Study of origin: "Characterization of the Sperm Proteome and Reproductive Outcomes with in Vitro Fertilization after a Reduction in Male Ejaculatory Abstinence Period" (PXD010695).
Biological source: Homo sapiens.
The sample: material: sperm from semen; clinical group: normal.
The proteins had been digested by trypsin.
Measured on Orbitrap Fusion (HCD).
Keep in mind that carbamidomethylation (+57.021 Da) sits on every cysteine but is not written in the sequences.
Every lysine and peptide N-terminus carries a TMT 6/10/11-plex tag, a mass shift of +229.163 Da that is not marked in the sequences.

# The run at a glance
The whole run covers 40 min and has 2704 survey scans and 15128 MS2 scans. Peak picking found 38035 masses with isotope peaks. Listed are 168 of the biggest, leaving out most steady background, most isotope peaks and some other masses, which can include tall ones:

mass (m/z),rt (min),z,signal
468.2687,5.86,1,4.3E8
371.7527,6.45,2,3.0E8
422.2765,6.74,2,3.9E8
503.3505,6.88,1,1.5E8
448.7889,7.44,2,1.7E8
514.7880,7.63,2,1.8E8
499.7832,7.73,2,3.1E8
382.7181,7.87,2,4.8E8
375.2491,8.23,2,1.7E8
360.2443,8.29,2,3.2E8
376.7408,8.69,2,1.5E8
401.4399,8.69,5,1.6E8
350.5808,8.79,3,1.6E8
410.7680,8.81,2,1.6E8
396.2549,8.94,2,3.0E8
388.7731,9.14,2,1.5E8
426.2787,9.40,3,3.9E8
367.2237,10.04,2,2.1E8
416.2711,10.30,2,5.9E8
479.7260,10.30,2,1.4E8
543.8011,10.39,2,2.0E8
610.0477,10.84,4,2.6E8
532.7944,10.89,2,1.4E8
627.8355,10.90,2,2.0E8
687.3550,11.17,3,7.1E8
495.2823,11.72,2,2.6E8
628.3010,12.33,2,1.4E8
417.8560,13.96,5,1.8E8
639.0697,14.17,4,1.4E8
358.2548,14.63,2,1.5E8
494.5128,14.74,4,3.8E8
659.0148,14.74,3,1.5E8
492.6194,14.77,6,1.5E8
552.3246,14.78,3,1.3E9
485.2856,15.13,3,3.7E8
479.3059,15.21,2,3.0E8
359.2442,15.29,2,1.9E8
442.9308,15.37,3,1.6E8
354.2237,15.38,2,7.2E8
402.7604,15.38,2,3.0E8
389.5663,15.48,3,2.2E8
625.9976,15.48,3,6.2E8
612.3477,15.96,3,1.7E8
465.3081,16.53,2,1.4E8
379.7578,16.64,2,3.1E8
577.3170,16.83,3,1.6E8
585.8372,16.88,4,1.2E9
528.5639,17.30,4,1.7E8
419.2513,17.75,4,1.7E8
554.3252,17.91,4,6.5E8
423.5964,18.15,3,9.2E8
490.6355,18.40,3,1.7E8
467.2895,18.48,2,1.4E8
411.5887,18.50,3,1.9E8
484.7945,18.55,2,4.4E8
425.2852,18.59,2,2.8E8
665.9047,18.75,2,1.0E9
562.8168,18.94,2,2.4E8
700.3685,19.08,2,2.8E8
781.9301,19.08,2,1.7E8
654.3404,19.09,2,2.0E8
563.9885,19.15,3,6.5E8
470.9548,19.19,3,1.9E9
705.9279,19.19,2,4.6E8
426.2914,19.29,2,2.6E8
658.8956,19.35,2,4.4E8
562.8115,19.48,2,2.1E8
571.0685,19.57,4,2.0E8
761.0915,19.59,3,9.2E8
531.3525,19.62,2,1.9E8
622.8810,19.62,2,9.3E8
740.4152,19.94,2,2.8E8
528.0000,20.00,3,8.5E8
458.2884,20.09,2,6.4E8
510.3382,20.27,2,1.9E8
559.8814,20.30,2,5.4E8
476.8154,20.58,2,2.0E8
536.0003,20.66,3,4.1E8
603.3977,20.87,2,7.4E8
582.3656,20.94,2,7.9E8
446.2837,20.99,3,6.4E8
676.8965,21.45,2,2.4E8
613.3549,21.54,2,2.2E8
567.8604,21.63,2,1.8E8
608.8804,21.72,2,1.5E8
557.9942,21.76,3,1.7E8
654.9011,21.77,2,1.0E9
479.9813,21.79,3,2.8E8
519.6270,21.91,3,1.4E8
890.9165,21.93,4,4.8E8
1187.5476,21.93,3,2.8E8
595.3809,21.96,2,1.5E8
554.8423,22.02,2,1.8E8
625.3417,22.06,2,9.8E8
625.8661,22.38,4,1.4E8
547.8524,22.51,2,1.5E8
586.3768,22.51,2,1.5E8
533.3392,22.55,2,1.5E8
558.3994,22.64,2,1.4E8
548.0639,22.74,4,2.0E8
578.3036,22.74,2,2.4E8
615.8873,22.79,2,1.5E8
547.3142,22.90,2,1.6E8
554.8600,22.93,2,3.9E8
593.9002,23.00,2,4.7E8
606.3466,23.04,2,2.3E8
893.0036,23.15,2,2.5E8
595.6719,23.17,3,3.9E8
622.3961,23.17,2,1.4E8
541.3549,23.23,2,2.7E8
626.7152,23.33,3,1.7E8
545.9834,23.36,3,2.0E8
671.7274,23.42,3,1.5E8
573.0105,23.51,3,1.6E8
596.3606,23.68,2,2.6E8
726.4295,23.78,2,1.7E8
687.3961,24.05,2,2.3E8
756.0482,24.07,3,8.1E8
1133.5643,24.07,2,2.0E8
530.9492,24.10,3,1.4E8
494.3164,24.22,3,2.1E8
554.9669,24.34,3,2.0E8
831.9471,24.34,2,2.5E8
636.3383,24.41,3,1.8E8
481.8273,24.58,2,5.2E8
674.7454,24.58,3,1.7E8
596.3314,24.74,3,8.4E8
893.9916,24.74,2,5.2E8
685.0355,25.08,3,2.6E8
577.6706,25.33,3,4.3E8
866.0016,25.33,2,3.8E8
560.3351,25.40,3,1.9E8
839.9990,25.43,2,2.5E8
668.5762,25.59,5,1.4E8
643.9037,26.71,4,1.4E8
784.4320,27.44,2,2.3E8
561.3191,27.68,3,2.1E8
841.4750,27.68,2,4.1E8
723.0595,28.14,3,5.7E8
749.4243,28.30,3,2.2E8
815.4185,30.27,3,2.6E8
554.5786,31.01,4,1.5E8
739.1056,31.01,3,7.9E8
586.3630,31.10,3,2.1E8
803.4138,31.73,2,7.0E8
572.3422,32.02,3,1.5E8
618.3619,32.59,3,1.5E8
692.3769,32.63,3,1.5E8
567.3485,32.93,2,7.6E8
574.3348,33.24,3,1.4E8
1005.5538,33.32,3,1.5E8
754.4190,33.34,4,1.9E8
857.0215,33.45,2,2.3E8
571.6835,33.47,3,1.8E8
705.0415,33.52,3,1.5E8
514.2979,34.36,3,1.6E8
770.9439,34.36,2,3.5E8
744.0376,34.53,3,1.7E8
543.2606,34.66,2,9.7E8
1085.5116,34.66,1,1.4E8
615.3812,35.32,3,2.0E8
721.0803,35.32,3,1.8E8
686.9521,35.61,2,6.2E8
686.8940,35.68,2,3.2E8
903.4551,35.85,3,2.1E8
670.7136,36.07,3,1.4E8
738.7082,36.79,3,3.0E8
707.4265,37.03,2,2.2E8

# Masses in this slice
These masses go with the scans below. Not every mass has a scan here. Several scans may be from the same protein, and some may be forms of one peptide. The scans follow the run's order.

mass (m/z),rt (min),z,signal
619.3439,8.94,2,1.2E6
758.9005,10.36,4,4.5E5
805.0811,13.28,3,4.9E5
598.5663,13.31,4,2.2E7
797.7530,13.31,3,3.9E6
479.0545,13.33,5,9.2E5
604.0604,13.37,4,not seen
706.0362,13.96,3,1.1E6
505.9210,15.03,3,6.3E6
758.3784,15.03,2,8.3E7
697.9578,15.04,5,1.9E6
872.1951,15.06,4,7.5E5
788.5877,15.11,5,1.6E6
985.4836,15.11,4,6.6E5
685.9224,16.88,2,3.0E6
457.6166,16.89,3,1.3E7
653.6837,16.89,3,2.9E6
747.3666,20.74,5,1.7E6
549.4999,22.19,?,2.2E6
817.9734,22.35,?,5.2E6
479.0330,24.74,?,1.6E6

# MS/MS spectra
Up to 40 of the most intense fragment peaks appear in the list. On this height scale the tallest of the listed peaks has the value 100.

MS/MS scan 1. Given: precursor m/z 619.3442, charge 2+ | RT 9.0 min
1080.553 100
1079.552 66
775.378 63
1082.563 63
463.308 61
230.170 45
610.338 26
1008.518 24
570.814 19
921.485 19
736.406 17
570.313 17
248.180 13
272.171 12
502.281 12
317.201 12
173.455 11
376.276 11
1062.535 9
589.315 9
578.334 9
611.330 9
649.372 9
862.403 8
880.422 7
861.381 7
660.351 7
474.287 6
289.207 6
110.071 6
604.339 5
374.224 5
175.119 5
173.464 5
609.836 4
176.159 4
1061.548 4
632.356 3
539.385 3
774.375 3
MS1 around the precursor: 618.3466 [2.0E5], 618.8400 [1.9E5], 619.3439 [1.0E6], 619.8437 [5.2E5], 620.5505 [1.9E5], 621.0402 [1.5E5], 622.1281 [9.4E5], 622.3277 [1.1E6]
Assignments: 376.276 (y1 +K), 463.308 (y2 +S), 578.334 (y3 +D), 649.372 (y4 +A), 736.406 (y5 +S), 921.485 (y7 +GQ), 317.201 (b1 +S), 374.224 (b2 +G), 502.281 (b3 +Q), 589.315 (b4 +S), 660.351 (b5 +A), 775.378 (b6 +D), 862.403 (b7 +S), 289.207 (a1), 474.287 (a3), 632.356 (a5), 610.338 (prec-H2O++), 230.170 (tag ion)
Peptide: SGQSADSK (almost certain, 99%)
From: Semenogelin-2 (SEMG2, Q02383)

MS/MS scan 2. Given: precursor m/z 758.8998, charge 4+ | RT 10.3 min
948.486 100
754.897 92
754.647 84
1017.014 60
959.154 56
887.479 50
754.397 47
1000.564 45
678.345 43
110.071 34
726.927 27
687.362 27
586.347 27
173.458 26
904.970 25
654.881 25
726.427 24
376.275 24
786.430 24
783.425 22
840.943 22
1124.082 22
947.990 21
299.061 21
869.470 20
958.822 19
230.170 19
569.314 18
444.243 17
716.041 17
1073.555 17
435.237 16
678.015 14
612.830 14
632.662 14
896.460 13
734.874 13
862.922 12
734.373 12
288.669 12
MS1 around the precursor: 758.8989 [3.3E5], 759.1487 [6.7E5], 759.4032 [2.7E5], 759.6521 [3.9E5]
Assignments: 376.275 (y1 +K), 586.347 (y6++), 654.881 (y7++ +H), 783.425 (y9++ +QE), 840.943 (y10++ +D), 904.970 (y11++ +Q), 948.486 (y12++ +S), 632.662 (y12+++), 1017.014 (y13++ +H), 678.345 (y13+++), 1073.555 (y14++ +I), 716.041 (y14+++), 1124.082 (y15++ +T), 687.362 (b4), 786.430 (b5 +V), 887.479 (b6 +T), 1000.564 (b7 +I), 569.314 (b8++ +H), 612.830 (b9++ +S), 734.373 (b11++ +QD), 862.922 (b13++ +QE), 896.460 (y11-NH3++), 869.470 (b6-H2O), 754.397 (prec-H2O++++), 754.647 (prec-NH3++++), 110.071 (imm. H), 230.170 (tag ion), 734.874 (b11++ 13C), 754.897 (prec-NH3++++ 13C)
Peptide: SQNQVTIHSQDQEHGHKEN[Deamidated]K (highly likely, 85%)
From: Semenogelin-2 (SEMG2, Q02383)

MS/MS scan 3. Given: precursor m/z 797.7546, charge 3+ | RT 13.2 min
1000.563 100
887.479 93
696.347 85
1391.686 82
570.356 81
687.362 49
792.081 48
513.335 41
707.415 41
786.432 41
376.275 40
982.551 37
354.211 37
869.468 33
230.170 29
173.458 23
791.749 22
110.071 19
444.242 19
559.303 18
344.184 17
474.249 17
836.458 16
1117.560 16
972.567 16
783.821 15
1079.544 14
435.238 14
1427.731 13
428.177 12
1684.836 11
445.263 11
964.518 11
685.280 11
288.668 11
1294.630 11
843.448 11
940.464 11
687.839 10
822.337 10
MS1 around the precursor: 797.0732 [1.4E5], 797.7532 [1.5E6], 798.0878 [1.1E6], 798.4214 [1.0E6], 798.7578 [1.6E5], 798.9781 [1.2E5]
Assignments: 376.275 (y1 +K), 513.335 (y2 +H), 570.356 (y3 +G), 707.415 (y4 +H), 354.211 (y4++), 836.458 (y5 +E), 964.518 (y6 +Q), 1079.544 (y7 +D), 1294.630 (y9 +SQ), 1391.686 (y10 +P), 696.347 (y10++), 445.263 (b2 +SQ), 559.303 (b3 +N), 687.362 (b4 +Q), 786.432 (b5 +V), 887.479 (b6 +T), 1000.563 (b7 +I), 1427.731 (b11), 1684.836 (b13 +QE), 474.249 (y6-NH3++), 687.839 (y10-NH3++), 869.468 (b6-H2O), 982.551 (b7-H2O), 972.567 (a7), 791.749 (prec-H2O+++), 792.081 (prec-NH3+++), 428.177 (internal-PSQD), 685.280 (internal-PSQDQE), 110.071 (imm. H), 230.170 (tag ion)
Peptide: SQNQVTIPSQDQEHGHK (almost certain, 99%)
From: Semenogelin-2 (SEMG2, Q02383)

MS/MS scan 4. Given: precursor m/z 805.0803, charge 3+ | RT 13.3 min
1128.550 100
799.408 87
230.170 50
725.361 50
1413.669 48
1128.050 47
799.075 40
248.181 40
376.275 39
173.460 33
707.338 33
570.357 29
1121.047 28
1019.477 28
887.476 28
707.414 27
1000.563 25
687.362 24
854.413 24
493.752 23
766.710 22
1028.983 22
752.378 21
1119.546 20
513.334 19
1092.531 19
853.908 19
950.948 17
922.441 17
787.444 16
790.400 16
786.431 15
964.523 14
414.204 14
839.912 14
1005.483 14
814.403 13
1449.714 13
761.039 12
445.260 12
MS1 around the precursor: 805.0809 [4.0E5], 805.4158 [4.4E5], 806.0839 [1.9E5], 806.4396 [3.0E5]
Against scan 3, this peptide measures about 21.98 Da heavier. Shared peaks include that scan's b5, b6, b7, y1, y2, y3, y4 and y6. Shifted by that mass, divided by the ion's charge: scan 3's b11 to 1449.714, y10 to 1413.669, y10++ to 707.338.
Assignments: 376.275 (y1 +K), 513.334 (y2 +H), 570.357 (y3 +G), 707.414 (y4 +H), 964.523 (y6 +QE), 1413.669 (y10), 707.338 (y10++), 814.403 (y12++ +TI), 445.260 (b2 +SQ), 687.362 (b4 +NQ), 786.431 (b5 +V), 887.476 (b6 +T), 1000.563 (b7 +I), 1449.714 (b11), 922.441 (b14++ +QEH), 950.948 (b15++ +G), 1019.477 (b16++ +H), 799.075 (prec-H2O+++), 799.408 (prec-NH3+++), 230.170 (tag ion)
Peptide: SQNQVTIPSQDQEHGHK with a sodium ion in place of a proton (+21.982 Da) (unlocalised) (highly likely, 90%)
From: Semenogelin-2 (SEMG2, Q02383)

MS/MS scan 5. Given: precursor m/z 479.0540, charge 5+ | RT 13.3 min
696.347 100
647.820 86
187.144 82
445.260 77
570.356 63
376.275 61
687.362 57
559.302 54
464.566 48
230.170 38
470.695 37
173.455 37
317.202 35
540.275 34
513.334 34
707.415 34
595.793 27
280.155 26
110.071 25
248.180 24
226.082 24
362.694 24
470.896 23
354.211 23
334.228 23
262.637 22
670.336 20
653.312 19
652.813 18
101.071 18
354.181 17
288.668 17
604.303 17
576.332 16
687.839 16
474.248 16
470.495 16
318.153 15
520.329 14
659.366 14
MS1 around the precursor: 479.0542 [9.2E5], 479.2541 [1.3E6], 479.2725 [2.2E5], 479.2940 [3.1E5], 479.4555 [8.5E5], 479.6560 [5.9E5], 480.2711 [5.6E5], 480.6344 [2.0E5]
The same neutral mass as scan 3, in a different charge state and at about the same time. Recurring here: scan 3's b3, b4, y1, y2, y3, y4, y4++ and y10++.
Assignments: 376.275 (y1 +K), 513.334 (y2 +H), 570.356 (y3 +G), 707.415 (y4 +H), 354.211 (y4++), 540.275 (y7++ +DQE), 604.303 (y8++ +Q), 647.820 (y9++ +S), 696.347 (y10++ +P), 464.566 (y10+++), 317.202 (b1 +S), 445.260 (b2 +Q), 559.302 (b3 +N), 687.362 (b4 +Q), 474.248 (y6-NH3++), 595.793 (y8-NH3++), 687.839 (y10-NH3++), 670.336 (b4-NH3), 659.366 (a4), 101.071 (imm. Q), 110.071 (imm. H), 230.170 (tag ion)
Peptide: SQNQVTIPSQDQEHGHK (almost certain, 99%)
From: Semenogelin-2 (SEMG2, Q02383)

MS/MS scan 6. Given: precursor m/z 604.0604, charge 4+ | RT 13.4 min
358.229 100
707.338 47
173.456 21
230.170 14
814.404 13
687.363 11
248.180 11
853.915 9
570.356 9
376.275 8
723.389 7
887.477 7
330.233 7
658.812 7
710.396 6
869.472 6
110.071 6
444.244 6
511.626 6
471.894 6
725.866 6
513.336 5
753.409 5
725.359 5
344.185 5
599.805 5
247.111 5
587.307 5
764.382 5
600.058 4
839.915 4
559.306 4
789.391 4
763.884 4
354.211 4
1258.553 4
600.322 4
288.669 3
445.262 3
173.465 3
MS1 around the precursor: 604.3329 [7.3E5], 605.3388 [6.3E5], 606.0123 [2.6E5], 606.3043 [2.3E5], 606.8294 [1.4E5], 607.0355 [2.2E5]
Same neutral mass as scan 4, at another charge and at about the same time. The peaks in common include scan 4's b2, b4, b6, y1, y2, y3, y10++ and y12++.
Assignments: 376.275 (y1 +K), 513.336 (y2 +H), 570.356 (y3 +G), 354.211 (y4++ +H), 658.812 (y9++), 707.338 (y10++ +P), 471.894 (y10+++), 763.884 (y11++ +I), 814.404 (y12++ +T), 445.262 (b2 +SQ), 559.306 (b3 +N), 687.363 (b4 +Q), 887.477 (b6 +VT), 869.472 (b6-H2O), 599.805 (prec-NH3++++), 110.071 (imm. H), 230.170 (tag ion), 600.058 (prec-NH3++++ 13C), 764.382 (y11++ 13C)
Peptide: SQNQVTIPSQDQEHGHK and a sodium ion in place of a proton (+21.982 Da), position not fixed by the fragments (highly likely, 90%)
From: Semenogelin-2 (SEMG2, Q02383)

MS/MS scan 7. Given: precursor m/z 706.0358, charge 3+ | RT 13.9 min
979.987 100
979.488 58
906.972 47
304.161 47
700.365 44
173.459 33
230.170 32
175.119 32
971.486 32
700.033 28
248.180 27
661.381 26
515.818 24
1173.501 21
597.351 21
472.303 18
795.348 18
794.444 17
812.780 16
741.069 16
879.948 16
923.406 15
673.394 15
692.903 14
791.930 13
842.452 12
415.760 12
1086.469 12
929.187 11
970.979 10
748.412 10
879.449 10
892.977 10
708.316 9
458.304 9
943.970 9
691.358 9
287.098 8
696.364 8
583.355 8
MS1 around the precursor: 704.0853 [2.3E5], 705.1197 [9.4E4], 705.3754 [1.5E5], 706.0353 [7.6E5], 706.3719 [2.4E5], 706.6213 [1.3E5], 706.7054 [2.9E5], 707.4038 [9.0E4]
Assignments: 175.119 (y1 +R), 304.161 (y2 +E), 708.316 (y6), 795.348 (y7 +S), 923.406 (y8 +Q), 1086.469 (y9 +Y), 1173.501 (y10 +S), 879.449 (y13++ +NKI), 415.760 (b3++ +ENK), 472.303 (b4++ +I), 515.818 (b5++ +S), 597.351 (b6++ +Y), 661.381 (b7++ +Q), 748.412 (b9++ +SS), 791.930 (b10++ +S), 842.452 (b11++ +T), 906.972 (b12++ +E), 971.486 (b13++ +E), 700.033 (prec-H2O+++), 700.365 (prec-NH3+++), 230.170 (tag ion), 879.948 (y13++ 13C)
Peptide: ENKISYQSSSTEER (almost certain, 99%)
From: Semenogelin-2 (SEMG2, Q02383)

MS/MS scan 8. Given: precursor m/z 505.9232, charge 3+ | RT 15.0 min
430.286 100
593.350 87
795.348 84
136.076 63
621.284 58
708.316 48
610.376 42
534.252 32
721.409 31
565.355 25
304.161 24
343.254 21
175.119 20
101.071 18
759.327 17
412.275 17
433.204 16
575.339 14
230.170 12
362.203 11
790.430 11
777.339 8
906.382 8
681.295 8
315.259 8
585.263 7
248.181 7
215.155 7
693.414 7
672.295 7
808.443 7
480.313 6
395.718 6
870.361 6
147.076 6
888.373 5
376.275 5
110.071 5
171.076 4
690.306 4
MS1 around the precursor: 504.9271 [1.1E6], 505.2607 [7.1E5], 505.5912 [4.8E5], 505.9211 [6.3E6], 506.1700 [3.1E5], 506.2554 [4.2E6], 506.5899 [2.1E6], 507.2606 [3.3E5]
Compared with scan 7, the neutral mass is about 600.34 Da lighter. The peaks in common include that scan's y1, y2, y6 and y7.
Assignments: 175.119 (y1 +R), 304.161 (y2 +E), 433.204 (y3 +E), 534.252 (y4 +T), 621.284 (y5 +S), 708.316 (y6 +S), 795.348 (y7 +S), 343.254 (b1 +I), 430.286 (b2 +S), 593.350 (b3 +Y), 721.409 (b4 +Q), 808.443 (b5 +S), 690.306 (y6-H2O), 777.339 (y7-H2O), 906.382 (y8-NH3), 412.275 (b2-H2O), 575.339 (b3-H2O), 790.430 (b5-H2O), 315.259 (a1), 565.355 (a3), 693.414 (a4), 101.071 (imm. Q), 136.076 (imm. Y), 230.170 (tag ion)
Peptide: ISYQSSSTEER (almost certain, 99%)
From: Semenogelin-2 (SEMG2, Q02383) (or a close relative)

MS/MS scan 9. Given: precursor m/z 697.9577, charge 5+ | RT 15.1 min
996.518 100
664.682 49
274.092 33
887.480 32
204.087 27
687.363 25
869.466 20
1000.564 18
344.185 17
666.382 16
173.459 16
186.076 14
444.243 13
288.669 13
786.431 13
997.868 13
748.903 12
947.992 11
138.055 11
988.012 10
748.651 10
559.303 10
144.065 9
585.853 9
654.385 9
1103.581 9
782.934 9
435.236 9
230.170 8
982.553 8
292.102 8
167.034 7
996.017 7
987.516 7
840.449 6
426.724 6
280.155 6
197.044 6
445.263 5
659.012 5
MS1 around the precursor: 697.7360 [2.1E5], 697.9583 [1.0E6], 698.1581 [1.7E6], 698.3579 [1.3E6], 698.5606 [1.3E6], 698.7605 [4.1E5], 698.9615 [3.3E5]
Assignments: 585.853 (y6++), 654.385 (y7++ +H), 782.934 (y9++ +QE), 840.449 (y10++ +D), 947.992 (y12++ +SQ), 996.518 (y13++ +P), 664.682 (y13+++), 1103.581 (y15++ +TI), 445.263 (b2 +SQ), 559.303 (b3 +N), 687.363 (b4 +Q), 786.431 (b5 +V), 887.480 (b6 +T), 1000.564 (b7 +I), 987.516 (y13-H2O++), 988.012 (y13-NH3++), 869.466 (b6-H2O), 982.553 (b7-H2O), 138.055 (ox HexNAc fragment), 144.065 (ox HexNAc fragment), 186.076 (ox HexNAc-H2O), 204.087 (ox HexNAc), 274.092 (ox NeuAc-H2O), 292.102 (ox NeuAc), 748.651 (Y0++++), 997.868 (Y0+++), 230.170 (tag ion), 748.903 (Y0++++ 13C)
Peptide: SQNQVTIPSQDQEHGHKENK, carrying O-linked sugar of composition HexNAc1NeuAc1 (+494.175 Da) at an undetermined site (highly likely, 90%)
From: Semenogelin-2 (SEMG2, Q02383)

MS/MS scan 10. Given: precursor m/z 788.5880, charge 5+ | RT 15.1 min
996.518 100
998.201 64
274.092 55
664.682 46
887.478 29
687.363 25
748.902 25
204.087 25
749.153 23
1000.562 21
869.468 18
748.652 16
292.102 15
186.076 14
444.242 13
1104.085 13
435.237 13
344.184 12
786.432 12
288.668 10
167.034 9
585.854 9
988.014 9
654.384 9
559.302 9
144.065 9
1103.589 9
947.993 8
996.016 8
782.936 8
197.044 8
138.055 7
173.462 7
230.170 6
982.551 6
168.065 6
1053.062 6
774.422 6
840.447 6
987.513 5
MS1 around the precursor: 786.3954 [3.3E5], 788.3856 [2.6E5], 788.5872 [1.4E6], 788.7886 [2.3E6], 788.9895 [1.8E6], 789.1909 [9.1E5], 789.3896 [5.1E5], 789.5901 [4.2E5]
Assignments: 585.854 (y6++), 654.384 (y7++ +H), 782.936 (y9++ +QE), 840.447 (y10++ +D), 947.993 (y12++ +SQ), 996.518 (y13++ +P), 664.682 (y13+++), 1053.062 (y14++ +I), 1103.589 (y15++ +T), 559.302 (b3 +SQN), 687.363 (b4 +Q), 786.432 (b5 +V), 887.478 (b6 +T), 1000.562 (b7 +I), 774.422 (y9-NH3++), 987.513 (y13-H2O++), 988.014 (y13-NH3++), 869.468 (b6-H2O), 982.551 (b7-H2O), 138.055 (ox HexNAc fragment), 144.065 (ox HexNAc fragment), 168.065 (ox HexNAc-2H2O), 186.076 (ox HexNAc-H2O), 204.087 (ox HexNAc), 274.092 (ox NeuAc-H2O), 292.102 (ox NeuAc), 748.652 (Y0++++), 230.170 (tag ion), 748.902 (Y0++++ 13C), 749.153 (Y0++++ 13C2), 1104.085 (y15++ 13C)
Peptide: SQNQVTIPSQDQEHGHKENK with O-linked sugar of composition HexNAc1Hex1NeuAc2 (+947.323 Da); the site is not settled (highly likely, 90%)
From: Semenogelin-2 (SEMG2, Q02383)

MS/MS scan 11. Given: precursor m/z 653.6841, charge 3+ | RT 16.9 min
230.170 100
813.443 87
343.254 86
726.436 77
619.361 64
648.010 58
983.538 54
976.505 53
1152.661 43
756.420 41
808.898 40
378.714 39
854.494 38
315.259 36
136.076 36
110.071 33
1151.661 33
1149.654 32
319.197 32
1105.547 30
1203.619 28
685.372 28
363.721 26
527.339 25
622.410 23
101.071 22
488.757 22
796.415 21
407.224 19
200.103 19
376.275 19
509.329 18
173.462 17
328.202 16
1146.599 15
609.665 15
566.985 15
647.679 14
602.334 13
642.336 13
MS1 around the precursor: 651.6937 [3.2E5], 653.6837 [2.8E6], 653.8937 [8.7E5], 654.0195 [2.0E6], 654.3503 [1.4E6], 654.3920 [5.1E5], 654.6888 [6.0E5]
Assignments: 619.361 (y3 +KEN), 756.420 (y4 +H), 378.714 (y4++), 813.443 (y5 +G), 407.224 (y5++), 976.505 (y6 +Y), 488.757 (y6++), 1105.547 (y7 +E), 808.898 (y12++), 343.254 (b1 +I), 527.339 (b3 +PS), 726.436 (b5 +QA), 854.494 (b6 +Q), 983.538 (b7 +E), 1146.599 (b8 +Y), 1203.619 (b9 +G), 602.334 (y3-NH3), 796.415 (y5-NH3), 509.329 (b3-H2O), 315.259 (a1), 647.679 (prec-H2O+++), 648.010 (prec-NH3+++), 200.103 (internal-QA), 101.071 (imm. Q), 110.071 (imm. H), 136.076 (imm. Y), 230.170 (tag ion)
Peptide: IPSQAQEYGHKEN (almost certain, 99%)
From: Semenogelin-2 (SEMG2, Q02383)

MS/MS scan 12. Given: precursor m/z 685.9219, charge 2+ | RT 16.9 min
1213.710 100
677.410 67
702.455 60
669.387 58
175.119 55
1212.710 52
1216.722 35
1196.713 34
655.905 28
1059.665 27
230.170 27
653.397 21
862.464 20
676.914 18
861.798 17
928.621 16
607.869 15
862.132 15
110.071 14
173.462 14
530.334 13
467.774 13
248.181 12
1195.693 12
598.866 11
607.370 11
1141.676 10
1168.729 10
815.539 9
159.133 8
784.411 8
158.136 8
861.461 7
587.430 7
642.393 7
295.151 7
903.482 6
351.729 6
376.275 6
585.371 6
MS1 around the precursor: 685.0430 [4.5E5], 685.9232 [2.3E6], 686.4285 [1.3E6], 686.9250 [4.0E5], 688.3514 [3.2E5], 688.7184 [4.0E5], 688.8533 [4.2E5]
Assignments: 175.119 (y1 +R), 669.387 (y5), 784.411 (y6 +D), 587.430 (b1 +K), 702.455 (b2 +D), 815.539 (b3 +I), 928.621 (b4 +L), 1059.665 (b5 +M), 530.334 (b5++), 1196.713 (b6 +H), 598.866 (b6++), 295.151 (y2-NH3), 1168.729 (a6), 676.914 (prec-H2O++), 677.410 (prec-NH3++), 110.071 (imm. H), 230.170 (tag ion)
Peptide: KDILMHR (almost certain, 99%)
From: Cytosolic non-specific dipeptidase (CNDP2, Q96KP4)

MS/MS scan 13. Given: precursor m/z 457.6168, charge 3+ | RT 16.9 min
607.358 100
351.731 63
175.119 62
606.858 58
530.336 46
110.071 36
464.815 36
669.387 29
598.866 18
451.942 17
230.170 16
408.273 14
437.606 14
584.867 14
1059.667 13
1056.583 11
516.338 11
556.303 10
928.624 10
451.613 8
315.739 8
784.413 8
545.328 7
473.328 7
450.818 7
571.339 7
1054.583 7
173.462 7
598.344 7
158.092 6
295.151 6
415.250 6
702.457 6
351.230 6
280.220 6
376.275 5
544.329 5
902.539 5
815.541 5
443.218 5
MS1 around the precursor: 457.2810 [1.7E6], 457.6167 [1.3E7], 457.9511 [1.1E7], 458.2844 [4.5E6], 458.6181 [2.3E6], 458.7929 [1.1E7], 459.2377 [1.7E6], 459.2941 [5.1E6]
Same neutral mass as scan 12, at another charge and at about the same time. Shared peaks include that scan's b3, b4, b5, b5++, b6++, y1, y5 and y6.
Assignments: 175.119 (y1 +R), 443.218 (y3 +MH), 556.303 (y4 +L), 669.387 (y5 +I), 784.413 (y6 +D), 702.457 (b2 +KD), 351.731 (b2++), 815.541 (b3 +I), 408.273 (b3++), 928.624 (b4 +L), 464.815 (b4++), 1059.667 (b5 +M), 530.336 (b5++), 598.866 (b6++ +H), 158.092 (y1-NH3), 295.151 (y2-NH3), 451.613 (prec-H2O+++), 451.942 (prec-NH3+++), 110.071 (imm. H), 230.170 (tag ion)
Peptide: KDILMHR (almost certain, 99%)
From: Cytosolic non-specific dipeptidase (CNDP2, Q96KP4)

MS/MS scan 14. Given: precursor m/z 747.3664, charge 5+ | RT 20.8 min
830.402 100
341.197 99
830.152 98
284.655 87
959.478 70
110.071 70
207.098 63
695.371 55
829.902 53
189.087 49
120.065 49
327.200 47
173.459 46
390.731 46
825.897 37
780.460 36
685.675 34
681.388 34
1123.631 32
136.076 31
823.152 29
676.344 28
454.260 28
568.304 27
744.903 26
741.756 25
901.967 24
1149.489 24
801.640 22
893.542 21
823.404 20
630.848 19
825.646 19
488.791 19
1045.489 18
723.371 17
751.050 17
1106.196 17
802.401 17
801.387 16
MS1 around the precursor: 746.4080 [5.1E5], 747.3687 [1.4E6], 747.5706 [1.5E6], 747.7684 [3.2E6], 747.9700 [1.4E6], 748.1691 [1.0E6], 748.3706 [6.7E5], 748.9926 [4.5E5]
Assignments: 120.065 (y1 +T), 207.098 (y2 +S), 802.401 (y7), 1045.489 (y9 +NE), 454.260 (b2 +SH), 568.304 (b3 +N), 284.655 (b3++), 681.388 (b4 +I), 341.197 (b4++), 780.460 (b5 +V), 390.731 (b5++), 893.542 (b6 +I), 1123.631 (b8 +TE), 630.848 (b9++ +H), 695.371 (b10++ +E), 744.903 (b11++ +V), 901.967 (b14++ +AQD), 959.478 (b15++ +D), 685.675 (b16+++ +H), 723.371 (b17+++ +L), 1106.196 (b26+++), 189.087 (y2-H2O), 488.791 (b7-H2O++), 327.200 (internal-NIV), 110.071 (imm. H), 136.076 (imm. Y)
Peptide: SHNIVITEHEVAQDDHLTQQYNEDRNPIST (almost certain, 99%)
From: Semenogelin-2 (SEMG2, Q02383)

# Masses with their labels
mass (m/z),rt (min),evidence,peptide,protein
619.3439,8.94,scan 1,SGQSADSK,SEMG2
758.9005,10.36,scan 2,SQNQVTIHSQDQEHGHKEN[Deamidated]K,SEMG2
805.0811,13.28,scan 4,"SQNQVTIPSQDQEHGHK plus a sodium ion in place of a proton (+21.982 Da), site not determined",SEMG2
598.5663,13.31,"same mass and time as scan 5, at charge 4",SQNQVTIPSQDQEHGHK,SEMG2
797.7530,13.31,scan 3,SQNQVTIPSQDQEHGHK,SEMG2
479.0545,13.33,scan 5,SQNQVTIPSQDQEHGHK,SEMG2
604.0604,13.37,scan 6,SQNQVTIPSQDQEHGHK + a sodium ion in place of a proton (+21.982 Da) (site open),SEMG2
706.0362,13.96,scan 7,ENKISYQSSSTEER,SEMG2
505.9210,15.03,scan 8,ISYQSSSTEER,SEMG2 (or a close relative)
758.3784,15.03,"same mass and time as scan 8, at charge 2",ISYQSSSTEER,SEMG2 (or a close relative)
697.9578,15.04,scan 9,SQNQVTIPSQDQEHGHKENK + O-linked sugar of composition HexNAc1NeuAc1 (+494.175 Da) (site open),SEMG2
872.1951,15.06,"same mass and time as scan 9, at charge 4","SQNQVTIPSQDQEHGHKENK, carrying O-linked sugar of composition HexNAc1NeuAc1 (+494.175 Da) at an undetermined site",SEMG2
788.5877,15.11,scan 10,SQNQVTIPSQDQEHGHKENK with O-linked sugar of composition HexNAc1Hex1NeuAc2 (+947.323 Da) (unlocalised),SEMG2
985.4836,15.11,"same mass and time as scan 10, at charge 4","SQNQVTIPSQDQEHGHKENK plus O-linked sugar of composition HexNAc1Hex1NeuAc2 (+947.323 Da), site not determined",SEMG2
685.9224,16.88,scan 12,KDILMHR,CNDP2
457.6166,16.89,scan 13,KDILMHR,CNDP2
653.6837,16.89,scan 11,IPSQAQEYGHKEN,SEMG2
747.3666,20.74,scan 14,SHNIVITEHEVAQDDHLTQQYNEDRNPIST,SEMG2
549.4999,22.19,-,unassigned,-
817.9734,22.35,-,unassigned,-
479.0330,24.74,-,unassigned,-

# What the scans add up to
- Scans 1, 2, 3, 4, 5, 6, 7, 8, 9, 10, 11 and 14: 8 peptides of Semenogelin-2 (SEMG2, Q02383). These scans cover residues 326-356, 392-404, 446-465, 527-534 and 553-582 of its 582 residues. 1 of the peptides could also come from a close relative.